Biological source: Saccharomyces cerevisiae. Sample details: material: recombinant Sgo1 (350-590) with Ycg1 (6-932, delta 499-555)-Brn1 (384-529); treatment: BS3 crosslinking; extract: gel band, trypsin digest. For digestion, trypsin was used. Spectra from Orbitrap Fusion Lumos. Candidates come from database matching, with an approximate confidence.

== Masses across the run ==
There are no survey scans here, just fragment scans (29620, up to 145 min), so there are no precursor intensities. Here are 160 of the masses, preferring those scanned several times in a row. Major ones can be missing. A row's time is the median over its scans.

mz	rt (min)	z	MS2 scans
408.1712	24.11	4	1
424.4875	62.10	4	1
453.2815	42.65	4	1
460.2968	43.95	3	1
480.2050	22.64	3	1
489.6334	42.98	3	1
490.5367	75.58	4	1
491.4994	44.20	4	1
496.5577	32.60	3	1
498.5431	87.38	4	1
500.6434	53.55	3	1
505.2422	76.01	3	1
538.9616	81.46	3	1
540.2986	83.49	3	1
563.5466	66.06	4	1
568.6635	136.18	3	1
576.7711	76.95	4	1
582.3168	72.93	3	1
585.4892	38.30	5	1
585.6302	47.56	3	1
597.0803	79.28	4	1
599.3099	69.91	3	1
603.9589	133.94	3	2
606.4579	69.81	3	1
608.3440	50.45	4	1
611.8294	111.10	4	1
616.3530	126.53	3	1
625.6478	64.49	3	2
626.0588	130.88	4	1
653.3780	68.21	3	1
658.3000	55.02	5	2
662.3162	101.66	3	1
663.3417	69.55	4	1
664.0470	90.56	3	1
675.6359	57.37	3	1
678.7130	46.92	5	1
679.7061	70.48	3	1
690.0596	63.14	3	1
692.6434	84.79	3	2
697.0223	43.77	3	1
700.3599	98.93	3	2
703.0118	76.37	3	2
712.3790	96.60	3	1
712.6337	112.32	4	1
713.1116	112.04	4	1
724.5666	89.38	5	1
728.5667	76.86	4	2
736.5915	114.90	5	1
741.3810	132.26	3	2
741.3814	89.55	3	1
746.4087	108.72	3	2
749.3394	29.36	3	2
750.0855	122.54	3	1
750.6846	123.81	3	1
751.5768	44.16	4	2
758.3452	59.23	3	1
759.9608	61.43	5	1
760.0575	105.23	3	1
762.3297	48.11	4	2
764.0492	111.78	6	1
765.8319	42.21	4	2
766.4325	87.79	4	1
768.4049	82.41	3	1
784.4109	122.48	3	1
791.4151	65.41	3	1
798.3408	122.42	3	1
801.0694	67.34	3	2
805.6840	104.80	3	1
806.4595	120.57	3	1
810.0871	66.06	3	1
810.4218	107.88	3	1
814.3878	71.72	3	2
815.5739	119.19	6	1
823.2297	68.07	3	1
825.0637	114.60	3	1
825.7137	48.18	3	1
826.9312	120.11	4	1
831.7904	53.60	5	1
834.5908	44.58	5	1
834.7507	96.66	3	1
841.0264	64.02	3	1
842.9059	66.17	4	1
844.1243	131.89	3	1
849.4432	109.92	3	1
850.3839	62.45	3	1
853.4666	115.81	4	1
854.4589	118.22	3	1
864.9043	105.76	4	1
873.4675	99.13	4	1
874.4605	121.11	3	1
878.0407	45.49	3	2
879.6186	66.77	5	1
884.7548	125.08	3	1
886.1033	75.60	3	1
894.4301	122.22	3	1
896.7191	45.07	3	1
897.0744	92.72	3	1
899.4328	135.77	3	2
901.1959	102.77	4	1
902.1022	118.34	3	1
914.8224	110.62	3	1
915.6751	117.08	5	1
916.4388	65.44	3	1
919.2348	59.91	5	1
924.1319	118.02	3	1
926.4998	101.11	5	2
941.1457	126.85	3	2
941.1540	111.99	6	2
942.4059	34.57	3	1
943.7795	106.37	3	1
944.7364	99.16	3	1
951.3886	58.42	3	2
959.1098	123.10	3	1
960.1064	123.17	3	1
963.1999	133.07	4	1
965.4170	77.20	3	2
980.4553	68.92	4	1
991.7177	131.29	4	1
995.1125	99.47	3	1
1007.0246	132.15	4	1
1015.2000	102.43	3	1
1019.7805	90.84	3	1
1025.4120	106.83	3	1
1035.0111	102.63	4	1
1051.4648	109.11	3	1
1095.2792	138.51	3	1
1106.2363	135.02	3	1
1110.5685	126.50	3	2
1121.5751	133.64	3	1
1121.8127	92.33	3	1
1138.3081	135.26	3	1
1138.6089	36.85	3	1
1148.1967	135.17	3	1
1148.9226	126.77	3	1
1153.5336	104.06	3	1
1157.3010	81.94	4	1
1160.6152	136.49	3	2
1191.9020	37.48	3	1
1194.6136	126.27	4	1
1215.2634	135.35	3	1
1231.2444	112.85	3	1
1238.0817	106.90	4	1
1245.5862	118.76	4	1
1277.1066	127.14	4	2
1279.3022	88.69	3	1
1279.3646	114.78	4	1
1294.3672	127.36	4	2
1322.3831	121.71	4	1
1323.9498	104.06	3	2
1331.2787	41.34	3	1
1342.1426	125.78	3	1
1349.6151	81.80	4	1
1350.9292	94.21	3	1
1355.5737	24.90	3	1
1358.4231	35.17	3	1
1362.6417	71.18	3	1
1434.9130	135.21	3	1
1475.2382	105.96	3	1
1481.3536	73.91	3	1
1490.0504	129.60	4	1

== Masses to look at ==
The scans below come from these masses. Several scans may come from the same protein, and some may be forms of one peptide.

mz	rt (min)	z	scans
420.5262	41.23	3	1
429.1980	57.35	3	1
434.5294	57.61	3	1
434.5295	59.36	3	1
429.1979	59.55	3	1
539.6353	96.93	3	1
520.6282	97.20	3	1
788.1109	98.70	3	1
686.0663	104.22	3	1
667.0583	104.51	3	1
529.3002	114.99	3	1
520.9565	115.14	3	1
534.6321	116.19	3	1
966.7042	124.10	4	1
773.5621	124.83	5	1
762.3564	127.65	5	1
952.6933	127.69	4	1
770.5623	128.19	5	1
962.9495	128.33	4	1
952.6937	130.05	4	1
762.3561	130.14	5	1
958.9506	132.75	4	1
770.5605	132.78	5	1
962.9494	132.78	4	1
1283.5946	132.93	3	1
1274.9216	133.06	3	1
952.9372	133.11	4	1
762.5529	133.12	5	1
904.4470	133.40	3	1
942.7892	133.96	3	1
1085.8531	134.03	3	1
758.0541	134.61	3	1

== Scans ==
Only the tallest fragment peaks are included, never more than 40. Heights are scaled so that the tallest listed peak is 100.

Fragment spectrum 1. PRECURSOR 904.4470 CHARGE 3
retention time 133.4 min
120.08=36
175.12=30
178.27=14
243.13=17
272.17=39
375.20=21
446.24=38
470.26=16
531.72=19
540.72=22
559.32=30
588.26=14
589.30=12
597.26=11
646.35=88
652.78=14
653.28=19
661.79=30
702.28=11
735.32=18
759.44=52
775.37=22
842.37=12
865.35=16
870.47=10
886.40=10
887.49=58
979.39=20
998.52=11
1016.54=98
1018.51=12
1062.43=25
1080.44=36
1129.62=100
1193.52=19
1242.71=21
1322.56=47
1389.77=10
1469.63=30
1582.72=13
Shortlist:
1. SQSHFDYNTLEFIIEQLSIAAER, firm
Source protein: Condensin complex subunit 3 (YCG1, Q06680)
Peak labels:
m/z 120.08: immonium F
m/z 175.12: y1
m/z 243.13: internal LE
m/z 375.20: y3
m/z 446.24: y4
m/z 531.72: b9-H2O++
m/z 540.72: b9++
m/z 559.32: y5
m/z 588.26: b10-H2O++
m/z 597.26: b10++
m/z 646.35: y6
m/z 652.78: b11-H2O++
m/z 653.28: b11-NH3++
m/z 661.79: b11++
m/z 702.28: b6
m/z 735.32: b12++
m/z 759.44: y7
m/z 865.35: b7
m/z 870.47: y8-NH3
m/z 887.49: y8
m/z 979.39: b8
m/z 998.52: y9-H2O
m/z 1016.54: y9
m/z 1062.43: b9-H2O
m/z 1080.44: b9
m/z 1129.62: y10
m/z 1193.52: b10
m/z 1242.71: y11
m/z 1322.56: b11
m/z 1389.77: y12
m/z 1469.63: b12
m/z 1582.72: b13

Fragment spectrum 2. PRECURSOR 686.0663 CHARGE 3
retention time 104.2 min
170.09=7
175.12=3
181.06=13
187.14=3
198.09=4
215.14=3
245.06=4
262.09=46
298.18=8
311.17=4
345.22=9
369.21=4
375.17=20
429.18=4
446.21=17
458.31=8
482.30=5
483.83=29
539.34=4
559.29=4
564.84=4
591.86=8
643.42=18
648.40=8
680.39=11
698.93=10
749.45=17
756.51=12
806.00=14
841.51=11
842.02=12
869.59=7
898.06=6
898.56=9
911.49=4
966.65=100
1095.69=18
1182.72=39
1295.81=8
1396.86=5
Shortlist:
1. NM(ox)LALTTLSEPLIK(cam)IGIR, good
Source protein: Condensin complex subunit 3 (YCG1, Q06680)
Peak labels:
m/z 175.12: y1
m/z 187.14: internal LT-CO
m/z 198.09: b2-CH4SO
m/z 215.14: internal LT
m/z 245.06: b2-NH3
m/z 262.09: b2
m/z 311.17: b3-CH4SO
m/z 345.22: y3
m/z 375.17: b3
m/z 429.18: b4-NH3
m/z 446.21: b4
m/z 458.31: y4
m/z 483.83: y8++
m/z 539.34: y9-H2O++
m/z 559.29: b5
m/z 591.86: y10++
m/z 643.42: y5
m/z 648.40: y11++
m/z 680.39: prec-NH3+++
m/z 698.93: y12++
m/z 749.45: y13++
m/z 756.51: y6
m/z 806.00: y14++
m/z 841.51: y15++
m/z 842.02: y15++ isotope
m/z 869.59: y7
m/z 898.06: y16++
m/z 898.56: y16++ isotope
m/z 966.65: y8
m/z 1095.69: y9
m/z 1182.72: y10
m/z 1295.81: y11
m/z 1396.86: y12

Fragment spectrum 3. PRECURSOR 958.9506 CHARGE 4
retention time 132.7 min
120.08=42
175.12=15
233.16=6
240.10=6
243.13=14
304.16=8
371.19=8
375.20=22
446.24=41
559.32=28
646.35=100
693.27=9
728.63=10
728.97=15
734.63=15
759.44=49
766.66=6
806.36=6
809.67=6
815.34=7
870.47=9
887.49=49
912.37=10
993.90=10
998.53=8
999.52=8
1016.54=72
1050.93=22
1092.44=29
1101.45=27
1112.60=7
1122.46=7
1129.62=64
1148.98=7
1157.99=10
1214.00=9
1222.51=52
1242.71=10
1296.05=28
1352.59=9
Shortlist:
1. (+26)-YHHNDISNDSQSHFDYNTLEFIIEQLSIAAER, speculative
Source protein: Condensin complex subunit 3 (YCG1, Q06680), if the peptide is right
Peak labels:
m/z 120.08: immonium F
m/z 175.12: y1
m/z 243.13: internal LE
m/z 304.16: y2
m/z 371.19: internal IEQ
m/z 375.20: y3
m/z 446.24: y4
m/z 559.32: y5
m/z 646.35: y6
m/z 693.27: b5
m/z 734.63: b18+++
m/z 759.44: y7
m/z 806.36: b6
m/z 815.34: b20+++
m/z 870.47: y8-NH3
m/z 887.49: y8
m/z 912.37: b15++
m/z 993.90: b16++
m/z 998.53: y9-H2O
m/z 999.52: y9-NH3
m/z 1016.54: y9
m/z 1050.93: b17++
m/z 1092.44: b18-H2O++
m/z 1101.45: b18++
m/z 1112.60: y10-NH3
m/z 1122.46: b9
m/z 1129.62: y10
m/z 1148.98: b19-H2O++
m/z 1157.99: b19++
m/z 1214.00: b20-NH3++
m/z 1222.51: b20++
m/z 1242.71: y11
m/z 1296.05: b21++
m/z 1352.59: b22++

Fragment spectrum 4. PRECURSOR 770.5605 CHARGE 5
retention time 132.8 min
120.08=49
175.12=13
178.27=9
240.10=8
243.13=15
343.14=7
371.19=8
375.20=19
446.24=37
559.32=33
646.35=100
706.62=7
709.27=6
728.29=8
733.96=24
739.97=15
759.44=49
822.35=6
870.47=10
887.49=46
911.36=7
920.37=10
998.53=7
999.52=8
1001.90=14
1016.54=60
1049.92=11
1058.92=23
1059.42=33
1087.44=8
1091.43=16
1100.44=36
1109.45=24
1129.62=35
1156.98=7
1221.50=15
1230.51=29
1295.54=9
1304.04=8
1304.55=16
Relative to scan 1, this peptide measures about 1137.45 Da heavier. Recurring here: that scan's y3, y4, y5, y6, y7, y8, y9 and y10. Moved by the same mass, divided by the ion's charge: that scan's b9++ to 1109.45 (b18++ here), b11++ to 1230.51 (b20++ here), b12++ to 1304.04 (b21++ here).
Shortlist:
1. (ac)-YHHNDISNDSQSHFDYNTLEFIIEQLSIAAER, tentative
Source protein: Condensin complex subunit 3 (YCG1, Q06680), if the peptide is right
Peak labels:
m/z 120.08: immonium F
m/z 175.12: y1
m/z 243.13: internal LE
m/z 343.14: b2
m/z 371.19: internal IEQ
m/z 375.20: y3
m/z 446.24: y4
m/z 559.32: y5
m/z 646.35: y6
m/z 709.27: b5
m/z 739.97: b18+++
m/z 759.44: y7
m/z 822.35: b6
m/z 870.47: y8-NH3
m/z 887.49: y8
m/z 911.36: b15-H2O++
m/z 920.37: b15++
m/z 998.53: y9-H2O
m/z 999.52: y9-H2O isotope
m/z 1001.90: b16++
m/z 1016.54: y9
m/z 1049.92: b17-H2O++
m/z 1058.92: b17++
m/z 1059.42: b17++ isotope
m/z 1100.44: b18-H2O++
m/z 1109.45: b18++
m/z 1129.62: y10
m/z 1156.98: b19-H2O++
m/z 1221.50: b20-H2O++
m/z 1230.51: b20++
m/z 1295.54: b21-NH3++
m/z 1304.04: b21++
m/z 1304.55: b21++ isotope

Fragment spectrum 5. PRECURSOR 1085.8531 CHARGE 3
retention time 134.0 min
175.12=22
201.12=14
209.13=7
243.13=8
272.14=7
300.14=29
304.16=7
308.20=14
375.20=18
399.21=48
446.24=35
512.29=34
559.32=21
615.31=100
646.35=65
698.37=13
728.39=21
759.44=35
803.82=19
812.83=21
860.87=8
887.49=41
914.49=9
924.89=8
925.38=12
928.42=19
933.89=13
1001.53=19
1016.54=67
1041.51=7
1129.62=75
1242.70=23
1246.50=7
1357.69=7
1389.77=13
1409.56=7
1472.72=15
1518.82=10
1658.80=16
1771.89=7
Relative to scan 1, this peptide measures about 544.22 Da heavier. The peaks in common include scan 1's y5, y6, y7, y8, y9, y10, y11 and y12. Moved by the same mass, divided by the ion's charge: scan 1's b6 to 1246.50 (b11 here), b7 to 1409.56 (b12 here), b9++ to 812.83 (b14++ here), b11++ to 933.89 (b16++ here).
Shortlist:
1. DISNDSQSHFDYNTLEFIIEQLSIAAER, firm
Source protein: Condensin complex subunit 3 (YCG1, Q06680)
Peak labels:
m/z 175.12: y1
m/z 201.12: a2
m/z 243.13: internal LE
m/z 304.16: y2
m/z 375.20: y3
m/z 446.24: y4
m/z 559.32: y5
m/z 646.35: y6
m/z 759.44: y7
m/z 803.82: b14-H2O++
m/z 812.83: b14++
m/z 887.49: y8
m/z 924.89: b16-H2O++
m/z 925.38: b16-NH3++
m/z 933.89: b16++
m/z 1016.54: y9
m/z 1129.62: y10
m/z 1242.70: y11
m/z 1246.50: b11
m/z 1389.77: y12
m/z 1409.56: b12
m/z 1518.82: y13

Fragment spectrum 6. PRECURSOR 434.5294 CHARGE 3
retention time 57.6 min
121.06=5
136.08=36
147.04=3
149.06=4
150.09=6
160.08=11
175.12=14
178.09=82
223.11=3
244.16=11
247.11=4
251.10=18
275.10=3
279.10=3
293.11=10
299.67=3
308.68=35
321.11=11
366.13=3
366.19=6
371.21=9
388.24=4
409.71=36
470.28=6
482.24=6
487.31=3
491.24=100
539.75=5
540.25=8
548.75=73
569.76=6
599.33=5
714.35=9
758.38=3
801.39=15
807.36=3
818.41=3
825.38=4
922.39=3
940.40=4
Shortlist:
1. (ac)-YDYSDEVGRR, good
Source protein: Condensin complex subunit 3 (YCG1, Q06680)
Peak labels:
m/z 136.08: immonium Y
m/z 175.12: y1
m/z 178.09: a1
m/z 223.11: internal YS-CO
m/z 244.16: y4++
m/z 251.10: internal YS
m/z 279.10: internal DY
m/z 293.11: a2
m/z 299.67: y5-H2O++
m/z 308.68: y5++
m/z 321.11: b2
m/z 366.13: internal DYS
m/z 366.19: y6++
m/z 371.21: y3-NH3
m/z 388.24: y3
m/z 409.71: y7++
m/z 470.28: y4-NH3
m/z 482.24: y8-H2O++
m/z 487.31: y4
m/z 491.24: y8++
m/z 539.75: y9-H2O++
m/z 540.25: y9-NH3++
m/z 548.75: y9++
m/z 599.33: y5-NH3
m/z 714.35: y6-NH3
m/z 801.39: y7-NH3
m/z 818.41: y7

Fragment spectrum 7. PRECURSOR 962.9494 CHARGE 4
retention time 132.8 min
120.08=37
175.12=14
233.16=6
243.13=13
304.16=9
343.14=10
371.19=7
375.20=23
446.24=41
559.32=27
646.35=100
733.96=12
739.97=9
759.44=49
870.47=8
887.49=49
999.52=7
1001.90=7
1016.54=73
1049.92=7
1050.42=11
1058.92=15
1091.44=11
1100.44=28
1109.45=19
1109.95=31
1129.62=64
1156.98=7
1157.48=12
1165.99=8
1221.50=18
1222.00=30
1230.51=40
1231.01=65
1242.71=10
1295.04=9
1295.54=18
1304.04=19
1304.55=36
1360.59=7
Shortlist:
1. (ac)-YHHNDISNDSQSHFDYNTLEFIIEQLSIAAER, speculative
Source protein: Condensin complex subunit 3 (YCG1, Q06680), if the peptide is right
Peak labels:
m/z 120.08: immonium F
m/z 175.12: y1
m/z 243.13: internal LE
m/z 304.16: y2
m/z 343.14: b2
m/z 371.19: internal IEQ
m/z 375.20: y3
m/z 446.24: y4
m/z 559.32: y5
m/z 646.35: y6
m/z 739.97: b18+++
m/z 759.44: y7
m/z 870.47: y8-NH3
m/z 887.49: y8
m/z 1001.90: b16++
m/z 1016.54: y9
m/z 1049.92: b17-H2O++
m/z 1050.42: b17-H2O++ isotope
m/z 1058.92: b17++
m/z 1100.44: b18-H2O++
m/z 1109.45: b18++
m/z 1109.95: b18++ isotope
m/z 1129.62: y10
m/z 1156.98: b19-H2O++
m/z 1157.48: b19-NH3++
m/z 1165.99: b19++
m/z 1221.50: b20-H2O++
m/z 1222.00: b20-NH3++
m/z 1230.51: b20++
m/z 1231.01: b20++ isotope
m/z 1242.71: y11
m/z 1295.04: b21-H2O++
m/z 1295.54: b21-NH3++
m/z 1304.04: b21++
m/z 1304.55: b21++ isotope
m/z 1360.59: b22++

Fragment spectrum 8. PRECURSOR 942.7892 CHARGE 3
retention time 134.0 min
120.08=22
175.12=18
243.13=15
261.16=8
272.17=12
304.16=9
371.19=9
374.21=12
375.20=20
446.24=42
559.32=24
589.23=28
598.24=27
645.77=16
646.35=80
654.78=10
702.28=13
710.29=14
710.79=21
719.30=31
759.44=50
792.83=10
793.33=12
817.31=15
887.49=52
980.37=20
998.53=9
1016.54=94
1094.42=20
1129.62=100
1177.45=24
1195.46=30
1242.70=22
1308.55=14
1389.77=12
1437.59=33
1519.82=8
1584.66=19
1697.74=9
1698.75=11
Compared with scan 1, the neutral mass is about 115.03 Da heavier. The peaks in common include scan 1's y5, y6, y7, y8, y9, y10, y11 and y12. Shifted by that mass, divided by the ion's charge: scan 1's b6 to 817.31 (b7 here), b7 to 980.37 (b8 here), b8 to 1094.42 (b9 here), b9 to 1195.46 (b10 here), b9++ to 598.24 (b10++ here).
Shortlist:
1. DSQSHFDYNTLEFIIEQLSIAAER, firm
Source protein: Condensin complex subunit 3 (YCG1, Q06680)
Peak labels:
m/z 120.08: immonium F
m/z 175.12: y1
m/z 243.13: internal LE
m/z 261.16: internal FI
m/z 304.16: y2
m/z 371.19: internal IEQ
m/z 375.20: y3
m/z 446.24: y4
m/z 559.32: y5
m/z 589.23: b10-H2O++
m/z 598.24: b10++
m/z 645.77: b11-H2O++
m/z 646.35: y6
m/z 654.78: b11++
m/z 702.28: b6
m/z 710.29: b12-H2O++
m/z 710.79: b12-NH3++
m/z 719.30: b12++
m/z 759.44: y7
m/z 792.83: b13++
m/z 793.33: b13++ isotope
m/z 817.31: b7
m/z 887.49: y8
m/z 980.37: b8
m/z 998.53: y9-H2O
m/z 1016.54: y9
m/z 1094.42: b9
m/z 1129.62: y10
m/z 1177.45: b10-H2O
m/z 1195.46: b10
m/z 1242.70: y11
m/z 1308.55: b11
m/z 1389.77: y12
m/z 1437.59: b12
m/z 1584.66: b13
m/z 1697.74: b14
m/z 1698.75: b14 isotope

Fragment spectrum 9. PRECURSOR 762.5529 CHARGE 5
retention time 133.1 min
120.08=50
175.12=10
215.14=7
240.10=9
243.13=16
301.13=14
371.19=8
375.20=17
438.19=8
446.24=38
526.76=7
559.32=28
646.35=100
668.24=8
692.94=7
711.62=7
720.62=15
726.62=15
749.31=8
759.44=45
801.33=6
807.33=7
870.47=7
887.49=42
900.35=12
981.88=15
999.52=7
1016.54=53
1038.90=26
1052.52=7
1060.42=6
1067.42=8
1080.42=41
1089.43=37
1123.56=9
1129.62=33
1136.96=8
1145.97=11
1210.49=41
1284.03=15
Against scan 5, this peptide measures about 553.19 Da heavier. Shared peaks include scan 5's y3, y4, y5, y6, y7, y8, y9 and y10. Moved by the same mass, divided by the ion's charge: scan 5's b14++ to 1089.43 (b18++ here), b16++ to 1210.49 (b20++ here).
Shortlist:
1. YHHN(deam)DISN(deam)DSQSHFDYNTLEFIIEQLSIAAER, tentative
2. YHHN(deam)DISNDSQ(deam)SHFDYNTLEFIIEQLSIAAER, speculative
3. YHHNDISN(deam)DSQ(deam)SHFDYNTLEFIIEQLSIAAER, speculative
Source protein: Condensin complex subunit 3 (YCG1, Q06680)
Peak labels for the first candidate:
m/z 120.08: immonium F
m/z 175.12: y1
m/z 215.14: internal TL
m/z 243.13: internal LE
m/z 301.13: b2
m/z 371.19: internal IEQ
m/z 375.20: y3
m/z 438.19: b3
m/z 446.24: y4
m/z 559.32: y5
m/z 646.35: y6
m/z 668.24: b5
m/z 692.94: b17+++
m/z 726.62: b18+++
m/z 759.44: y7
m/z 807.33: b20+++
m/z 870.47: y8-NH3
m/z 887.49: y8
m/z 900.35: b15++
m/z 981.88: b16++
m/z 999.52: y9-NH3
m/z 1016.54: y9
m/z 1038.90: b17++
m/z 1089.43: b18++
m/z 1129.62: y10
m/z 1136.96: b19-H2O++
m/z 1145.97: b19++
m/z 1210.49: b20++
m/z 1284.03: b21++

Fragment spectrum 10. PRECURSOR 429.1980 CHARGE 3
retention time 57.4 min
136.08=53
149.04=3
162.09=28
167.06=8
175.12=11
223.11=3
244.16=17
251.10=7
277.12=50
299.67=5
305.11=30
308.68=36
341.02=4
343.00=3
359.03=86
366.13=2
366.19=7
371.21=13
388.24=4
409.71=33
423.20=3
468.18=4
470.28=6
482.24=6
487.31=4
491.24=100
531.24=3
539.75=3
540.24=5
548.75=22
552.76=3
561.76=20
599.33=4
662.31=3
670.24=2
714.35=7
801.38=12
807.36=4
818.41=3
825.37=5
Compared with scan 6, this peptide measures about 15.99 Da lighter. Recurring here: that scan's y4, y4++, y5++, y6++, y7, y7++, y8++ and y9++. Moved by the same mass: that scan's b2 to 305.11.
Shortlist:
1. (+26)-YDYSDEVGRR, good
Source protein: Condensin complex subunit 3 (YCG1, Q06680)
Peak labels:
m/z 136.08: immonium Y
m/z 162.09: a1
m/z 175.12: y1
m/z 223.11: internal YS-CO
m/z 244.16: y4++
m/z 251.10: internal YS
m/z 277.12: a2
m/z 299.67: y5-H2O++
m/z 305.11: b2
m/z 308.68: y5++
m/z 366.13: internal DYS
m/z 366.19: y6++
m/z 371.21: y3-NH3
m/z 388.24: y3
m/z 409.71: y7++
m/z 423.20: prec-H2O+++
m/z 468.18: b3
m/z 470.28: y4-NH3
m/z 482.24: y8-H2O++
m/z 487.31: y4
m/z 491.24: y8++
m/z 539.75: y9-H2O++
m/z 540.24: y9-NH3++
m/z 548.75: y9++
m/z 599.33: y5-NH3
m/z 670.24: b5
m/z 714.35: y6-NH3
m/z 801.38: y7-NH3
m/z 818.41: y7

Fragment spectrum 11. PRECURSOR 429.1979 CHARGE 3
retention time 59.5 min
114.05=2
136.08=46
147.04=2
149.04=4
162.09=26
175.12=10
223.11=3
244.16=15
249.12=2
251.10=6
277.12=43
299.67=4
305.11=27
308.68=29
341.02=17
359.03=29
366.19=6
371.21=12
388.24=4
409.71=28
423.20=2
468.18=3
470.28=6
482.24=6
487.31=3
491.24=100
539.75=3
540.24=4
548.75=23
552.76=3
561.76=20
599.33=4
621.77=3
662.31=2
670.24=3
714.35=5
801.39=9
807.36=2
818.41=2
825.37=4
The same precursor as scan 10, but 2 min later. Recurring here: that scan's y4, y4++, y5++, y6++, y7, y7++, y8++ and y9++.
Shortlist:
1. (+26)-YDYSDEVGRR, good
Source protein: Condensin complex subunit 3 (YCG1, Q06680)
Peak labels:
m/z 136.08: immonium Y
m/z 162.09: a1
m/z 175.12: y1
m/z 223.11: internal YS-CO
m/z 244.16: y4++
m/z 251.10: internal YS
m/z 277.12: a2
m/z 299.67: y5-H2O++
m/z 305.11: b2
m/z 308.68: y5++
m/z 366.19: y6++
m/z 371.21: y3-NH3
m/z 388.24: y3
m/z 409.71: y7++
m/z 423.20: prec-H2O+++
m/z 468.18: b3
m/z 470.28: y4-NH3
m/z 482.24: y8-H2O++
m/z 487.31: y4
m/z 491.24: y8++
m/z 539.75: y9-H2O++
m/z 540.24: y9-NH3++
m/z 548.75: y9++
m/z 599.33: y5-NH3
m/z 670.24: b5
m/z 714.35: y6-NH3
m/z 801.39: y7-NH3
m/z 818.41: y7

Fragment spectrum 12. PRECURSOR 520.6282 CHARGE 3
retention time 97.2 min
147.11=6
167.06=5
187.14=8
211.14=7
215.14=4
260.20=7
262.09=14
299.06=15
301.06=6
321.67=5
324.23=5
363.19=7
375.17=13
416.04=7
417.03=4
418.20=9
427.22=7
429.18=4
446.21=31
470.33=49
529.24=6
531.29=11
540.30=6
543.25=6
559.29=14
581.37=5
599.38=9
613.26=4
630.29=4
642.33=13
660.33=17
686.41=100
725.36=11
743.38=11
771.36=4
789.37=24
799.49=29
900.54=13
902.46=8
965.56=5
Against scan 2, this peptide measures about 496.31 Da lighter. Shared peaks include scan 2's b2, b3, b4 and b5. Moved by the same mass: that scan's y5 to 147.11 (y1 here), y6 to 260.20 (y2 here), y8 to 470.33 (y4 here), y9 to 599.38 (y5 here), y10 to 686.41 (y6 here).
Shortlist:
1. NM(ox)LALTTLSEPLIK, firm
Source protein: Condensin complex subunit 3 (YCG1, Q06680)
Peak labels:
m/z 147.11: y1
m/z 187.14: y3++
m/z 211.14: internal PL
m/z 215.14: internal LT
m/z 260.20: y2
m/z 262.09: b2
m/z 324.23: internal PLI
m/z 375.17: b3
m/z 427.22: internal LSEP
m/z 429.18: b4-NH3
m/z 446.21: b4
m/z 470.33: y4
m/z 559.29: b5
m/z 581.37: y5-H2O
m/z 599.38: y5
m/z 642.33: b6-H2O
m/z 660.33: b6
m/z 686.41: y6
m/z 743.38: b7-H2O
m/z 799.49: y7
m/z 900.54: y8

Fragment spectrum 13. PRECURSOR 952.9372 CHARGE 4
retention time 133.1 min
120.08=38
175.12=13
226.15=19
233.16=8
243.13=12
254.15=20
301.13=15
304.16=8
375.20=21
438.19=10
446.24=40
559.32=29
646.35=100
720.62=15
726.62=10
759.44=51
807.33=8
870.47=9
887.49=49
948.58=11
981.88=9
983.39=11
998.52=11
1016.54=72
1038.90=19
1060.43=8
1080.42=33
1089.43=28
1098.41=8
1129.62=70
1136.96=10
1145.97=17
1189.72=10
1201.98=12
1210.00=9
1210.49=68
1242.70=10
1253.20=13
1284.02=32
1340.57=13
Relative to scan 5, this peptide measures about 553.18 Da heavier. Shared peaks include scan 5's y4, y5, y6, y7, y8, y9, y10 and y11. Shifted by that mass, divided by the ion's charge: that scan's b14++ to 1089.43 (b18++ here), b16++ to 1210.49 (b20++ here).
Shortlist:
1. YHHN(deam)DISN(deam)DSQSHFDYNTLEFIIEQLSIAAER, good
Source protein: Condensin complex subunit 3 (YCG1, Q06680)
Peak labels:
m/z 120.08: immonium F
m/z 175.12: y1
m/z 243.13: internal LE
m/z 301.13: b2
m/z 304.16: y2
m/z 375.20: y3
m/z 438.19: b3
m/z 446.24: y4
m/z 559.32: y5
m/z 646.35: y6
m/z 726.62: b18+++
m/z 759.44: y7
m/z 807.33: b20+++
m/z 870.47: y8-NH3
m/z 887.49: y8
m/z 981.88: b16++
m/z 983.39: b8
m/z 998.52: y9-H2O
m/z 1016.54: y9
m/z 1038.90: b17++
m/z 1089.43: b18++
m/z 1098.41: b9
m/z 1129.62: y10
m/z 1136.96: b19-H2O++
m/z 1145.97: b19++
m/z 1201.98: b20-NH3++
m/z 1210.49: b20++
m/z 1242.70: y11
m/z 1284.02: b21++
m/z 1340.57: b22++

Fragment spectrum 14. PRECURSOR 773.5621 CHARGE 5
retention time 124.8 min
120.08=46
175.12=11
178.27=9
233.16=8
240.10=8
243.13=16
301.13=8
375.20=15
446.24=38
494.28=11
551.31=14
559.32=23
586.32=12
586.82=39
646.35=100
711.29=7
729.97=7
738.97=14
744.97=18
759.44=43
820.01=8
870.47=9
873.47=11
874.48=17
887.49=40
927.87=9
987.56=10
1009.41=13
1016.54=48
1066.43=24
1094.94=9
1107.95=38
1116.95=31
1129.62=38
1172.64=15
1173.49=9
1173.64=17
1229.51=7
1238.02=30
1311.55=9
Shortlist:
1. YHH(cam)NDISNDSQSHFDYNTLEFIIEQLSIAAER, speculative
2. YHHND(cam)ISNDSQSHFDYNTLEFIIEQLSIAAER, speculative
3. YHHNDISND(cam)SQSHFDYNTLEFIIEQLSIAAER, speculative
4. YHHNDISNDSQSH(cam)FDYNTLEFIIEQLSIAAER, speculative
Source protein: Condensin complex subunit 3 (YCG1, Q06680), if the peptide is right
Peak labels for the first candidate:
m/z 120.08: immonium F
m/z 175.12: y1
m/z 243.13: internal LE
m/z 301.13: b2
m/z 375.20: y3
m/z 446.24: y4
m/z 559.32: y5
m/z 646.35: y6
m/z 711.29: b17+++
m/z 744.97: b18+++
m/z 759.44: y7
m/z 870.47: y8-NH3
m/z 887.49: y8
m/z 927.87: b15++
m/z 1009.41: b16++
m/z 1016.54: y9
m/z 1066.43: b17++
m/z 1107.95: b18-H2O++
m/z 1116.95: b18++
m/z 1129.62: y10
m/z 1173.49: b19++
m/z 1229.51: b20-NH3++
m/z 1238.02: b20++
m/z 1311.55: b21++

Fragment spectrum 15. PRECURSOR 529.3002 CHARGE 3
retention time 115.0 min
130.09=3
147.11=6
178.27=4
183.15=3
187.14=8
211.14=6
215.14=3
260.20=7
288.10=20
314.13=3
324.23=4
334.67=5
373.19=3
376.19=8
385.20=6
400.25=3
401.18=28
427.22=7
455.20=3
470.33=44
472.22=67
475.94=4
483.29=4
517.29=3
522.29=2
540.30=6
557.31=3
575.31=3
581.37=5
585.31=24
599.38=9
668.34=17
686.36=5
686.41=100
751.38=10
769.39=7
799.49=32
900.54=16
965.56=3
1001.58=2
Relative to scan 12, this peptide measures about 26.02 Da heavier. Shared peaks include that scan's y1, y2, y3++, y4, y5, y6, y7 and y8. Moved by the same mass: scan 12's b2 to 288.10, b3 to 401.18, b4 to 472.22, b5 to 585.31, b6 to 686.36.
Shortlist:
1. (+26)-NM(ox)LALTTLSEPLIK, good
Source protein: Condensin complex subunit 3 (YCG1, Q06680)
Peak labels:
m/z 130.09: y1-NH3
m/z 147.11: y1
m/z 183.15: internal PL-CO
m/z 187.14: y3++
m/z 211.14: internal PL
m/z 215.14: internal LT
m/z 260.20: y2
m/z 288.10: b2
m/z 314.13: internal SEP
m/z 324.23: internal PLI
m/z 373.19: a3
m/z 400.25: y7++
m/z 401.18: b3
m/z 427.22: internal LSEP
m/z 455.20: b4-NH3
m/z 470.33: y4
m/z 472.22: b4
m/z 557.31: a5
m/z 581.37: y5-H2O
m/z 585.31: b5
m/z 599.38: y5
m/z 668.34: b6-H2O
m/z 686.36: b6
m/z 686.41: y6
m/z 769.39: b7-H2O
m/z 799.49: y7
m/z 900.54: y8
m/z 1001.58: y9

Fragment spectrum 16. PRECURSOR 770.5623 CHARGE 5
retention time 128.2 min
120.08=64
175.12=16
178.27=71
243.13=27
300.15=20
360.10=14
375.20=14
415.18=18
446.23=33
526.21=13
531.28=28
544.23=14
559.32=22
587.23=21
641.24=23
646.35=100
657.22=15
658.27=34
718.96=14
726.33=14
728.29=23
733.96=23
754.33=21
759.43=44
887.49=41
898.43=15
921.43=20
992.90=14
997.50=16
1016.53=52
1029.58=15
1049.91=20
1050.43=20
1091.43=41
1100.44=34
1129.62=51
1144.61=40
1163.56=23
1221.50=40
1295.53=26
Shortlist: unassigned

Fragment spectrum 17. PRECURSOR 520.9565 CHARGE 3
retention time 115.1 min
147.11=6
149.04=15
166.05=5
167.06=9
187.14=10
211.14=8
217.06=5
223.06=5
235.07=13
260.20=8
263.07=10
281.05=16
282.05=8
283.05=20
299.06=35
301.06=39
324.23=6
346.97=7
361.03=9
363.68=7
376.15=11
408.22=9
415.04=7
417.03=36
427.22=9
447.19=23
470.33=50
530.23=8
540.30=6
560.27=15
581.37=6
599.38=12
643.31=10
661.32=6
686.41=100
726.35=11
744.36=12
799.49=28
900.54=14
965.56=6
Compared with scan 12, this peptide measures about 0.98 Da heavier. Recurring here: scan 12's y1, y2, y3++, y4, y5, y6, y7 and y8. Shifted by that mass: scan 12's b2 to 263.07, b3 to 376.15, b4 to 447.19, b5 to 560.27, b6 to 661.32.
Shortlist:
1. N(deam)M(ox)LALTTLSEPLIK, firm
Source protein: Condensin complex subunit 3 (YCG1, Q06680)
Peak labels:
m/z 147.11: y1
m/z 187.14: y3++
m/z 211.14: internal PL
m/z 235.07: a2
m/z 260.20: y2
m/z 263.07: b2
m/z 324.23: internal PLI
m/z 376.15: b3
m/z 427.22: internal LSEP
m/z 447.19: b4
m/z 470.33: y4
m/z 560.27: b5
m/z 581.37: y5-H2O
m/z 599.38: y5
m/z 643.31: b6-H2O
m/z 661.32: b6
m/z 686.41: y6
m/z 744.36: b7-H2O
m/z 799.49: y7
m/z 900.54: y8

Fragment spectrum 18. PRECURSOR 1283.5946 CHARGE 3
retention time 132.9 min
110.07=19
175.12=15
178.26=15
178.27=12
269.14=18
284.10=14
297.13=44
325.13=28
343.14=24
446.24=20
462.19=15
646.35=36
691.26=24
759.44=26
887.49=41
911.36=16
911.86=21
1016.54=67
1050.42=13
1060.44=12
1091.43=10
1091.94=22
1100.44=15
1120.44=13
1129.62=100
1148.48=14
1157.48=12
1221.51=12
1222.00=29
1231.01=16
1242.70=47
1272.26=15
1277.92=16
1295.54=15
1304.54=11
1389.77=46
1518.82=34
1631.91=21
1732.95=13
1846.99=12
Shortlist: unidentified

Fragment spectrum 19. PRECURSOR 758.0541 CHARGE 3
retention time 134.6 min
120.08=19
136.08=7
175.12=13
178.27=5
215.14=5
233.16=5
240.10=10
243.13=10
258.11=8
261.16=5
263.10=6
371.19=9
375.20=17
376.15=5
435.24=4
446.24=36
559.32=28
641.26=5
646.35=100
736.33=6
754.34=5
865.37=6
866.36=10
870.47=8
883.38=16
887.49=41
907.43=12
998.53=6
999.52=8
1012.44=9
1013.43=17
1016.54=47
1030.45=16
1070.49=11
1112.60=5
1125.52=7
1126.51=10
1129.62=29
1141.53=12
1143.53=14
Compared with scan 1, the neutral mass is about 439.18 Da lighter. Shared peaks include scan 1's y1, y3, y4, y5, y6, y8, y9 and y10. Moved by the same mass: that scan's b6 to 263.10 (b2 here), b9 to 641.26 (b5 here), b10 to 754.34 (b6 here), b11 to 883.38 (b7 here), b12 to 1030.45 (b8 here).
Shortlist:
1. FDYNTLEFIIEQLSIAAER, firm
Source protein: Condensin complex subunit 3 (YCG1, Q06680)
Peak labels:
m/z 120.08: immonium F
m/z 136.08: immonium Y
m/z 175.12: y1
m/z 215.14: internal TL
m/z 233.16: internal FI-CO
m/z 240.10: internal EQ-H2O
m/z 243.13: internal LE
m/z 258.11: internal EQ
m/z 261.16: internal FI
m/z 263.10: b2
m/z 371.19: internal IEQ
m/z 375.20: y3
m/z 435.24: y8-H2O++
m/z 446.24: y4
m/z 559.32: y5
m/z 641.26: b5
m/z 646.35: y6
m/z 736.33: b6-H2O
m/z 754.34: b6
m/z 865.37: b7-H2O
m/z 866.36: b7-NH3
m/z 870.47: y8-NH3
m/z 883.38: b7
m/z 887.49: y8
m/z 998.53: y9-H2O
m/z 1012.44: b8-H2O
m/z 1013.43: b8-NH3
m/z 1016.54: y9
m/z 1030.45: b8
m/z 1112.60: y10-NH3
m/z 1125.52: b9-H2O
m/z 1126.51: b9-NH3
m/z 1129.62: y10
m/z 1143.53: b9

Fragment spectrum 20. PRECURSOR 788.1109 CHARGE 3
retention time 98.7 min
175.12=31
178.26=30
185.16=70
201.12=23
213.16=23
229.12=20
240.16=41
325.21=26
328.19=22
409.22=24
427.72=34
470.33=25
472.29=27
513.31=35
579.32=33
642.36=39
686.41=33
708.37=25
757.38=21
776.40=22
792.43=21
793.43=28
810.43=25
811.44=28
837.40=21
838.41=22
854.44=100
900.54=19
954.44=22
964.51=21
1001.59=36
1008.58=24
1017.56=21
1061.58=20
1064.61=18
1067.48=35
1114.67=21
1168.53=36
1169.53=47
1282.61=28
Against scan 12, the neutral mass is about 802.45 Da heavier. Recurring here: that scan's y4, y6 and y8.
Shortlist:
1. SM(ox)LTVVRNM(ox)LALTTLSEPLIK, tentative
Source protein: Condensin complex subunit 3 (YCG1, Q06680), if the peptide is right
Peak labels:
m/z 470.33: y4
m/z 686.41: y6
m/z 900.54: y8
m/z 1001.59: y9
m/z 1064.61: y19++
m/z 1114.67: y10

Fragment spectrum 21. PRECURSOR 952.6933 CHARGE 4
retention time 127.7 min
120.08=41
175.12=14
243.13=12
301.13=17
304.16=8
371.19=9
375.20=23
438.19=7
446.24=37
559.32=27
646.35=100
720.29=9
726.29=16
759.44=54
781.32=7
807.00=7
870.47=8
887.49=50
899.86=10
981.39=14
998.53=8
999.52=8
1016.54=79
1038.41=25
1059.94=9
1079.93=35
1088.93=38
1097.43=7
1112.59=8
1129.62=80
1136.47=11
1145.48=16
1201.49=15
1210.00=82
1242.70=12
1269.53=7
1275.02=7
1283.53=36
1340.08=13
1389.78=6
Against scan 13, the neutral mass is about 0.98 Da lighter. Recurring here: that scan's y4, y5, y6, y7, y8, y9, y10 and y11. Shifted by that mass, divided by the ion's charge: that scan's b9 to 1097.43, b16++ to 981.39, b17++ to 1038.41, b18++ to 1088.93, b18+++ to 726.29.
Shortlist:
1. YHHN(deam)DISNDSQSHFDYNTLEFIIEQLSIAAER, fair
2. YHHNDISN(deam)DSQSHFDYNTLEFIIEQLSIAAER, speculative
Source protein: Condensin complex subunit 3 (YCG1, Q06680)
Peak labels for the first candidate:
m/z 120.08: immonium F
m/z 175.12: y1
m/z 243.13: internal LE
m/z 301.13: b2
m/z 304.16: y2
m/z 371.19: internal IEQ
m/z 375.20: y3
m/z 438.19: b3
m/z 446.24: y4
m/z 559.32: y5
m/z 646.35: y6
m/z 726.29: b18+++
m/z 759.44: y7
m/z 781.32: b6
m/z 807.00: b20+++
m/z 870.47: y8-NH3
m/z 887.49: y8
m/z 899.86: b15++
m/z 981.39: b16++
m/z 998.53: y9-H2O
m/z 999.52: y9-NH3
m/z 1016.54: y9
m/z 1038.41: b17++
m/z 1079.93: b18-H2O++
m/z 1088.93: b18++
m/z 1097.43: b9
m/z 1112.59: y10-NH3
m/z 1129.62: y10
m/z 1136.47: b19-H2O++
m/z 1145.48: b19++
m/z 1201.49: b20-NH3++
m/z 1210.00: b20++
m/z 1242.70: y11
m/z 1275.02: b21-NH3++
m/z 1283.53: b21++
m/z 1340.08: b22++
m/z 1389.78: y12

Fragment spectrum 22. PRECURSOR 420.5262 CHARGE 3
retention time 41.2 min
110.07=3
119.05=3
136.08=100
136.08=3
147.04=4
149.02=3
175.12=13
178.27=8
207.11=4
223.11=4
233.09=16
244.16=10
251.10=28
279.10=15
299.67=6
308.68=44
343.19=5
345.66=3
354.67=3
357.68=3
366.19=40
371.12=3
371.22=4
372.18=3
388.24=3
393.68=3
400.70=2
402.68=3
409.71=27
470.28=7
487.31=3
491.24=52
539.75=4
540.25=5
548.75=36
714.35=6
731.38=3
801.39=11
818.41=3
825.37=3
Against scan 11, the neutral mass is about 26.02 Da lighter. Recurring here: scan 11's y4, y4++, y5++, y6++, y7, y7++, y8++ and y9++. Moved by the same mass: that scan's b2 to 279.10.
Shortlist:
1. YDYSDEVGRR, firm
Source protein: Condensin complex subunit 3 (YCG1, Q06680)
Peak labels:
m/z 136.08: immonium Y
m/z 175.12: y1
m/z 244.16: y4++
m/z 251.10: a2
m/z 279.10: b2
m/z 299.67: y5-H2O++
m/z 308.68: y5++
m/z 357.68: y6-NH3++
m/z 366.19: y6++
m/z 371.22: y3-NH3
m/z 388.24: y3
m/z 400.70: y7-H2O++
m/z 409.71: y7++
m/z 470.28: y4-NH3
m/z 487.31: y4
m/z 491.24: y8++
m/z 539.75: y9-H2O++
m/z 540.25: y9-H2O++ isotope
m/z 548.75: y9++
m/z 714.35: y6-NH3
m/z 731.38: y6
m/z 801.39: y7-NH3
m/z 818.41: y7

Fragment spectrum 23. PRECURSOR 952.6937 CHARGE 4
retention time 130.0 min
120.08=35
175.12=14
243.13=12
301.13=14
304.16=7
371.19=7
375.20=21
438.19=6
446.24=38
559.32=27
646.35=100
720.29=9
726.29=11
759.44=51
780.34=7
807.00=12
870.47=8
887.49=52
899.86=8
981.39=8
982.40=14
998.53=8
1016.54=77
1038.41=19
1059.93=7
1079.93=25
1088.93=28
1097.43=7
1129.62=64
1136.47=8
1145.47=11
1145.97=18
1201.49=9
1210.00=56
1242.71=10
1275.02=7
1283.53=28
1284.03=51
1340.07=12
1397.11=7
Compared with scan 13, this peptide measures about 0.97 Da lighter. Shared peaks include scan 13's y4, y5, y6, y7, y8, y9, y10 and y11. Moved by the same mass, divided by the ion's charge: that scan's b8 to 982.40, b9 to 1097.43, b16++ to 981.39, b17++ to 1038.41, b18++ to 1088.93.
Shortlist:
1. YHHNDISN(deam)DSQSHFDYNTLEFIIEQLSIAAER, good
2. YHHN(deam)DISNDSQSHFDYNTLEFIIEQLSIAAER, speculative
Source protein: Condensin complex subunit 3 (YCG1, Q06680)
Peak labels for the first candidate:
m/z 120.08: immonium F
m/z 175.12: y1
m/z 243.13: internal LE
m/z 301.13: b2
m/z 304.16: y2
m/z 371.19: internal IEQ
m/z 375.20: y3
m/z 438.19: b3
m/z 446.24: y4
m/z 559.32: y5
m/z 646.35: y6
m/z 726.29: b18+++
m/z 759.44: y7
m/z 780.34: b6
m/z 807.00: b20+++
m/z 870.47: y8-NH3
m/z 887.49: y8
m/z 899.86: b15++
m/z 981.39: b16++
m/z 982.40: b8
m/z 998.53: y9-H2O
m/z 1016.54: y9
m/z 1038.41: b17++
m/z 1079.93: b18-H2O++
m/z 1088.93: b18++
m/z 1097.43: b9
m/z 1129.62: y10
m/z 1136.47: b19-H2O++
m/z 1145.47: b19++
m/z 1145.97: b19++ isotope
m/z 1201.49: b20-NH3++
m/z 1210.00: b20++
m/z 1242.71: y11
m/z 1275.02: b21-NH3++
m/z 1283.53: b21++
m/z 1284.03: b21++ isotope
m/z 1340.07: b22++

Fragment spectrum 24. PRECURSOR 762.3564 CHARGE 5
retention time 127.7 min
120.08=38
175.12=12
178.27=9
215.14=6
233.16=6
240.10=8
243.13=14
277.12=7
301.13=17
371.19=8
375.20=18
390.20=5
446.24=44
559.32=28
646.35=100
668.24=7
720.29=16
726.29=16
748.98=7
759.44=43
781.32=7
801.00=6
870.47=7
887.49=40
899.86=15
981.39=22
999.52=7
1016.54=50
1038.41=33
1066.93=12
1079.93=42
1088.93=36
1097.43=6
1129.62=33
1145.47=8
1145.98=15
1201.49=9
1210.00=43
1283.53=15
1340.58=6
The same neutral mass as scan 23, at another charge, but 2 min earlier. A modification may sit on another residue here, which would move the fragments between the two sites. Recurring here: that scan's y3, y4, y5, y6, y7, y8, y9 and y10.
Shortlist:
1. YHHN(deam)DISNDSQSHFDYNTLEFIIEQLSIAAER, good
Source protein: Condensin complex subunit 3 (YCG1, Q06680)
Peak labels:
m/z 120.08: immonium F
m/z 175.12: y1
m/z 215.14: internal TL
m/z 243.13: internal LE
m/z 277.12: internal EF
m/z 301.13: b2
m/z 371.19: internal IEQ
m/z 375.20: y3
m/z 390.20: internal LEF
m/z 446.24: y4
m/z 559.32: y5
m/z 646.35: y6
m/z 668.24: b5
m/z 726.29: b18+++
m/z 759.44: y7
m/z 781.32: b6
m/z 870.47: y8-NH3
m/z 887.49: y8
m/z 899.86: b15++
m/z 981.39: b16++
m/z 1016.54: y9
m/z 1038.41: b17++
m/z 1079.93: b18-H2O++
m/z 1088.93: b18++
m/z 1097.43: b9
m/z 1129.62: y10
m/z 1145.47: b19++
m/z 1145.98: b19++ isotope
m/z 1201.49: b20-NH3++
m/z 1210.00: b20++
m/z 1283.53: b21++

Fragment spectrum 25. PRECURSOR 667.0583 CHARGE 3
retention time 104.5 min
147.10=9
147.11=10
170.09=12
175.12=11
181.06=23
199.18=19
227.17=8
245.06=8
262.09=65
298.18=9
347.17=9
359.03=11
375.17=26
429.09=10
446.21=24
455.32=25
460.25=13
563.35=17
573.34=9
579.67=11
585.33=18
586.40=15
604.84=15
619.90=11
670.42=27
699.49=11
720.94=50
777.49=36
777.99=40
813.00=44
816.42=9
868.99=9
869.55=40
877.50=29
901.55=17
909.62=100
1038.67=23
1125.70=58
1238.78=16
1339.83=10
Against scan 2, the neutral mass is about 57.02 Da lighter. Recurring here: scan 2's b2, b3, b4 and y1. Shifted by that mass, divided by the ion's charge: scan 2's y5 to 586.40, y6 to 699.49, y8 to 909.62, y8++ to 455.32, y9 to 1038.67.
Shortlist:
1. NM(ox)LALTTLSEPLIKIGIR, firm
Source protein: Condensin complex subunit 3 (YCG1, Q06680)
Peak labels:
m/z 175.12: y1
m/z 199.18: internal LI-CO
m/z 227.17: internal LI
m/z 245.06: b2-NH3
m/z 262.09: b2
m/z 375.17: b3
m/z 446.21: b4
m/z 455.32: y8++
m/z 563.35: y10++
m/z 586.40: y5
m/z 619.90: y11++
m/z 670.42: y12++
m/z 699.49: y6
m/z 720.94: y13++
m/z 777.49: y14++
m/z 777.99: y14++ isotope
m/z 813.00: y15++
m/z 869.55: y16++
m/z 909.62: y8
m/z 1038.67: y9
m/z 1125.70: y10
m/z 1238.78: y11
m/z 1339.83: y12

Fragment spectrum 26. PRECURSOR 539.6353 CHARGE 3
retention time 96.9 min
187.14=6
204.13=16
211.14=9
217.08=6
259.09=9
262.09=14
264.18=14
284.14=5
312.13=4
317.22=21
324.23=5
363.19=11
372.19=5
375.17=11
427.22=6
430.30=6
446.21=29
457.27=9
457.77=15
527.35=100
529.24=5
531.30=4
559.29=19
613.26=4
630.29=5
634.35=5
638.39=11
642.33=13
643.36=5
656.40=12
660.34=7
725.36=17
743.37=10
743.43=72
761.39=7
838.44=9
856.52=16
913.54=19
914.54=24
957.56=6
Shortlist: unidentified

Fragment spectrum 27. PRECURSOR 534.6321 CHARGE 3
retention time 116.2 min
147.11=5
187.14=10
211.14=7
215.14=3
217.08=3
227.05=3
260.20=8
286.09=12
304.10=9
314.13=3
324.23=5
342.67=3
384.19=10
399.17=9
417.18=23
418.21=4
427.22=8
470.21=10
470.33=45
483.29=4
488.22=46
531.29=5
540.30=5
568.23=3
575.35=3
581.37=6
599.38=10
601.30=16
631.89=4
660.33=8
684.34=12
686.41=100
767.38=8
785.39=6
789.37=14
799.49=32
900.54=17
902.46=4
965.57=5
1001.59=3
Compared with scan 12, this peptide measures about 42.01 Da heavier. The peaks in common include scan 12's y1, y2, y3++, y4, y5, y6, y7 and y8. Moved by the same mass: scan 12's b2 to 304.10, b3 to 417.18, b4 to 488.22, b5 to 601.30.
Shortlist:
1. (ac)-NM(ox)LALTTLSEPLIK, good
Source protein: Condensin complex subunit 3 (YCG1, Q06680)
Peak labels:
m/z 147.11: y1
m/z 187.14: y3++
m/z 211.14: internal PL
m/z 215.14: internal LT
m/z 217.08: internal SE
m/z 260.20: y2
m/z 286.09: b2-H2O
m/z 304.10: b2
m/z 314.13: internal SEP
m/z 324.23: internal PLI
m/z 399.17: b3-H2O
m/z 417.18: b3
m/z 427.22: internal LSEP
m/z 470.21: b4-H2O
m/z 470.33: y4
m/z 488.22: b4
m/z 581.37: y5-H2O
m/z 599.38: y5
m/z 601.30: b5
m/z 684.34: b6-H2O
m/z 686.41: y6
m/z 785.39: b7-H2O
m/z 799.49: y7
m/z 900.54: y8
m/z 1001.59: y9

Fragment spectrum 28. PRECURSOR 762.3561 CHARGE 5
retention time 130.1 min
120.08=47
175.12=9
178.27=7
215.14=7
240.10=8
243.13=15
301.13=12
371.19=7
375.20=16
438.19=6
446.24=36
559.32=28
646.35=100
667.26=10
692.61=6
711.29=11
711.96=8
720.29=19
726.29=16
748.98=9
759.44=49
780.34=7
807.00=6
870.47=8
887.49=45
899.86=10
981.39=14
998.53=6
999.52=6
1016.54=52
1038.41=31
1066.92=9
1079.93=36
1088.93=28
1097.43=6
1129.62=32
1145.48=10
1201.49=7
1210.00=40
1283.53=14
Same precursor as scan 24, but 2 min later. A modification may sit on another residue here, which would move the fragments between the two sites. The peaks in common include scan 24's y3, y4, y5, y6, y7, y8, y9 and y10.
Shortlist:
1. YHHNDISN(deam)DSQSHFDYNTLEFIIEQLSIAAER, good
2. YHHNDISNDSQ(deam)SHFDYNTLEFIIEQLSIAAER, speculative
Source protein: Condensin complex subunit 3 (YCG1, Q06680)
Peak labels for the first candidate:
m/z 120.08: immonium F
m/z 175.12: y1
m/z 215.14: internal TL
m/z 243.13: internal LE
m/z 301.13: b2
m/z 371.19: internal IEQ
m/z 375.20: y3
m/z 438.19: b3
m/z 446.24: y4
m/z 559.32: y5
m/z 646.35: y6
m/z 667.26: b5
m/z 692.61: b17+++
m/z 726.29: b18+++
m/z 759.44: y7
m/z 780.34: b6
m/z 807.00: b20+++
m/z 870.47: y8-NH3
m/z 887.49: y8
m/z 899.86: b15++
m/z 981.39: b16++
m/z 998.53: y9-H2O
m/z 999.52: y9-NH3
m/z 1016.54: y9
m/z 1038.41: b17++
m/z 1079.93: b18-H2O++
m/z 1088.93: b18++
m/z 1097.43: b9
m/z 1129.62: y10
m/z 1145.48: b19++
m/z 1201.49: b20-NH3++
m/z 1210.00: b20++
m/z 1283.53: b21++

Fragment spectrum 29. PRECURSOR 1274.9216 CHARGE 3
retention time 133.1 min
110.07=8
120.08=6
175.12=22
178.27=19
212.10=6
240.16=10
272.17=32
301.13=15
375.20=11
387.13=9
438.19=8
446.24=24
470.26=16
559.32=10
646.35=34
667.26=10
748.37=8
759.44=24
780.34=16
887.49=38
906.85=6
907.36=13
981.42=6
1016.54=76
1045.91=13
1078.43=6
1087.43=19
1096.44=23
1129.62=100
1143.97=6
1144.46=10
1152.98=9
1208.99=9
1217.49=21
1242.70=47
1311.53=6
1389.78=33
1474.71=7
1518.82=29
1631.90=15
Compared with scan 13, this peptide measures about 14.02 Da heavier. Recurring here: that scan's y4, y5, y6, y7, y8, y9, y10 and y11. Moved by the same mass, divided by the ion's charge: that scan's b17++ to 1045.91, b19++ to 1152.98, b20++ to 1217.49.
Shortlist:
1. YHHNDISNDSQSH(ox)FDYNTLEFIIEQLSIAAER, fair
Source protein: Condensin complex subunit 3 (YCG1, Q06680), if the peptide is right
Peak labels:
m/z 110.07: immonium H
m/z 120.08: immonium F
m/z 175.12: y1
m/z 301.13: b2
m/z 375.20: y3
m/z 438.19: b3
m/z 446.24: y4
m/z 559.32: y5
m/z 646.35: y6
m/z 667.26: b5
m/z 759.44: y7
m/z 780.34: b6
m/z 887.49: y8
m/z 907.36: b15++
m/z 981.42: b8
m/z 1016.54: y9
m/z 1045.91: b17++
m/z 1078.43: b9-H2O
m/z 1087.43: b18-H2O++
m/z 1096.44: b9
m/z 1129.62: y10
m/z 1143.97: b19-H2O++
m/z 1144.46: b19-NH3++
m/z 1152.98: b19++
m/z 1208.99: b20-NH3++
m/z 1217.49: b20++
m/z 1242.70: y11
m/z 1311.53: b11
m/z 1389.78: y12
m/z 1518.82: y13
m/z 1631.90: y14

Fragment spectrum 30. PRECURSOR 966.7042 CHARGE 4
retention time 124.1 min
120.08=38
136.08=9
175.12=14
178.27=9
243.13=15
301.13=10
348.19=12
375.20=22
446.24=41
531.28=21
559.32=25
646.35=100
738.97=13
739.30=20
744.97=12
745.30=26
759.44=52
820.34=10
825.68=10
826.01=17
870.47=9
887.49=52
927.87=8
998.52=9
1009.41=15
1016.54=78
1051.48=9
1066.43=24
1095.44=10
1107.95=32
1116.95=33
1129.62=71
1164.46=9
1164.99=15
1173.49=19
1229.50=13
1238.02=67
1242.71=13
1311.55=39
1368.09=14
Shortlist:
1. YHH(cam)NDISNDSQSHFDYNTLEFIIEQLSIAAER, tentative
2. YHHND(cam)ISNDSQSHFDYNTLEFIIEQLSIAAER, speculative
3. YHHNDISND(cam)SQSHFDYNTLEFIIEQLSIAAER, speculative
Source protein: Condensin complex subunit 3 (YCG1, Q06680), if the peptide is right
Peak labels for the first candidate:
m/z 120.08: immonium F
m/z 136.08: immonium Y
m/z 175.12: y1
m/z 243.13: internal LE
m/z 301.13: b2
m/z 375.20: y3
m/z 446.24: y4
m/z 559.32: y5
m/z 646.35: y6
m/z 744.97: b18+++
m/z 745.30: b18+++ isotope
m/z 759.44: y7
m/z 820.34: b6-NH3
m/z 825.68: b20+++
m/z 826.01: b20+++ isotope
m/z 870.47: y8-NH3
m/z 887.49: y8
m/z 927.87: b15++
m/z 998.52: y9-H2O
m/z 1009.41: b16++
m/z 1016.54: y9
m/z 1066.43: b17++
m/z 1107.95: b18-H2O++
m/z 1116.95: b18++
m/z 1129.62: y10
m/z 1164.99: b19-NH3++
m/z 1173.49: b19++
m/z 1229.50: b20-NH3++
m/z 1238.02: b20++
m/z 1242.71: y11
m/z 1311.55: b21++
m/z 1368.09: b22++

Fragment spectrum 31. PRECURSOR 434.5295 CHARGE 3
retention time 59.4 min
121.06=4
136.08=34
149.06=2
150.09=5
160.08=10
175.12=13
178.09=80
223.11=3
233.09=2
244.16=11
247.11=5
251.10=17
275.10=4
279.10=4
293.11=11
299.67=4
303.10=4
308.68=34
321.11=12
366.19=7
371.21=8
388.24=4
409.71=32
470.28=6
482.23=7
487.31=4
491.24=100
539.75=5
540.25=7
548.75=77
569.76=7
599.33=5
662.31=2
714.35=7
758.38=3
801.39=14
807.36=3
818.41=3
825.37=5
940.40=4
The same precursor as scan 6, but 2 min later. Shared peaks include that scan's y4, y4++, y5++, y6++, y7, y7++, y8++ and y9++.
Shortlist:
1. (ac)-YDYSDEVGRR, good
Source protein: Condensin complex subunit 3 (YCG1, Q06680)
Peak labels:
m/z 136.08: immonium Y
m/z 175.12: y1
m/z 178.09: a1
m/z 223.11: internal YS-CO
m/z 233.09: internal YS-H2O
m/z 244.16: y4++
m/z 251.10: internal YS
m/z 279.10: internal DY
m/z 293.11: a2
m/z 299.67: y5-H2O++
m/z 303.10: b2-H2O
m/z 308.68: y5++
m/z 321.11: b2
m/z 366.19: y6++
m/z 371.21: y3-NH3
m/z 388.24: y3
m/z 409.71: y7++
m/z 470.28: y4-NH3
m/z 482.23: y8-H2O++
m/z 487.31: y4
m/z 491.24: y8++
m/z 539.75: y9-H2O++
m/z 540.25: y9-NH3++
m/z 548.75: y9++
m/z 599.33: y5-NH3
m/z 714.35: y6-NH3
m/z 801.39: y7-NH3
m/z 818.41: y7

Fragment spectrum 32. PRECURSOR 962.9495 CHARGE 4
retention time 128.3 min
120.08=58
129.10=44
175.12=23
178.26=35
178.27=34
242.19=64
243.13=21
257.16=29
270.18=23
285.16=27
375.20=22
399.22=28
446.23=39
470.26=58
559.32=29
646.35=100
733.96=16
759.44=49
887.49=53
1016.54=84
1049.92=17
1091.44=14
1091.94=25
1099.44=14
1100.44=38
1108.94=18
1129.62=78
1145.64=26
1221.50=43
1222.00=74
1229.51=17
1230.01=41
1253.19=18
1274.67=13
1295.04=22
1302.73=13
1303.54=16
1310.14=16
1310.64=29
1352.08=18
Shortlist: unassigned

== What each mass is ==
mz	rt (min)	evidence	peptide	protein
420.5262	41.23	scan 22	YDYSDEVGRR	YCG1
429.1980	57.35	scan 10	(+26)-YDYSDEVGRR	YCG1
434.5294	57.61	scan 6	(ac)-YDYSDEVGRR	YCG1
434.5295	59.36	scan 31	(ac)-YDYSDEVGRR	YCG1
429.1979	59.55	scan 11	(+26)-YDYSDEVGRR	YCG1
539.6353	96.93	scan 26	unassigned	-
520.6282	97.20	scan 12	NM(ox)LALTTLSEPLIK	YCG1
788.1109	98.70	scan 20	SM(ox)LTVVRNM(ox)LALTTLSEPLIK (uncertain)	YCG1, if the peptide is right
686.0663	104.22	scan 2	NM(ox)LALTTLSEPLIK(cam)IGIR	YCG1
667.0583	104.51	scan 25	NM(ox)LALTTLSEPLIKIGIR	YCG1
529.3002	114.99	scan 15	(+26)-NM(ox)LALTTLSEPLIK	YCG1
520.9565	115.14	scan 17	N(deam)M(ox)LALTTLSEPLIK	YCG1
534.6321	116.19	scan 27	(ac)-NM(ox)LALTTLSEPLIK	YCG1
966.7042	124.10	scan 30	YHH(cam)NDISNDSQSHFDYNTLEFIIEQLSIAAER (only a guess)	YCG1, if the peptide is right
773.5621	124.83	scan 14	YHH(cam)NDISNDSQSHFDYNTLEFIIEQLSIAAER (only a guess)	YCG1, if the peptide is right
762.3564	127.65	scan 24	YHHN(deam)DISNDSQSHFDYNTLEFIIEQLSIAAER	YCG1
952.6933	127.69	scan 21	YHHN(deam)DISNDSQSHFDYNTLEFIIEQLSIAAER (site uncertain)	YCG1
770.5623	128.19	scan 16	unassigned	-
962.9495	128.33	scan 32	unassigned	-
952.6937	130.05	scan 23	YHHNDISN(deam)DSQSHFDYNTLEFIIEQLSIAAER (site uncertain)	YCG1
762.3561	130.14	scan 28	YHHNDISN(deam)DSQSHFDYNTLEFIIEQLSIAAER (site uncertain)	YCG1
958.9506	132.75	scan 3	(+26)-YHHNDISNDSQSHFDYNTLEFIIEQLSIAAER (only a guess)	YCG1, if the peptide is right
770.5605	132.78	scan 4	(ac)-YHHNDISNDSQSHFDYNTLEFIIEQLSIAAER (uncertain)	YCG1, if the peptide is right
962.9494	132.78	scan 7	(ac)-YHHNDISNDSQSHFDYNTLEFIIEQLSIAAER (only a guess)	YCG1, if the peptide is right
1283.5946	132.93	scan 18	unassigned	-
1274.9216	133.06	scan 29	YHHNDISNDSQSH(ox)FDYNTLEFIIEQLSIAAER (uncertain)	YCG1, if the peptide is right
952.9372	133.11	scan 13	YHHN(deam)DISN(deam)DSQSHFDYNTLEFIIEQLSIAAER	YCG1
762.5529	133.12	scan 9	YHHN(deam)DISN(deam)DSQSHFDYNTLEFIIEQLSIAAER (site uncertain)	YCG1
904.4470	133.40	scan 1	SQSHFDYNTLEFIIEQLSIAAER	YCG1
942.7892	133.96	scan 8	DSQSHFDYNTLEFIIEQLSIAAER	YCG1
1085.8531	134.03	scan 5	DISNDSQSHFDYNTLEFIIEQLSIAAER	YCG1
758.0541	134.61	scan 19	FDYNTLEFIIEQLSIAAER	YCG1

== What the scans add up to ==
- Scans 1, 2, 5, 6, 8, 9, 10, 11, 12, 13, 15, 17, 19, 21, 22, 23, 24, 25, 27, 28 and 31: 8 peptides of Condensin complex subunit 3 (YCG1, Q06680). These scans cover residues 400-441 and 449-466 of its 1035 residues. Scans 3, 4, 7, 14, 20, 29 and 30 may belong here too.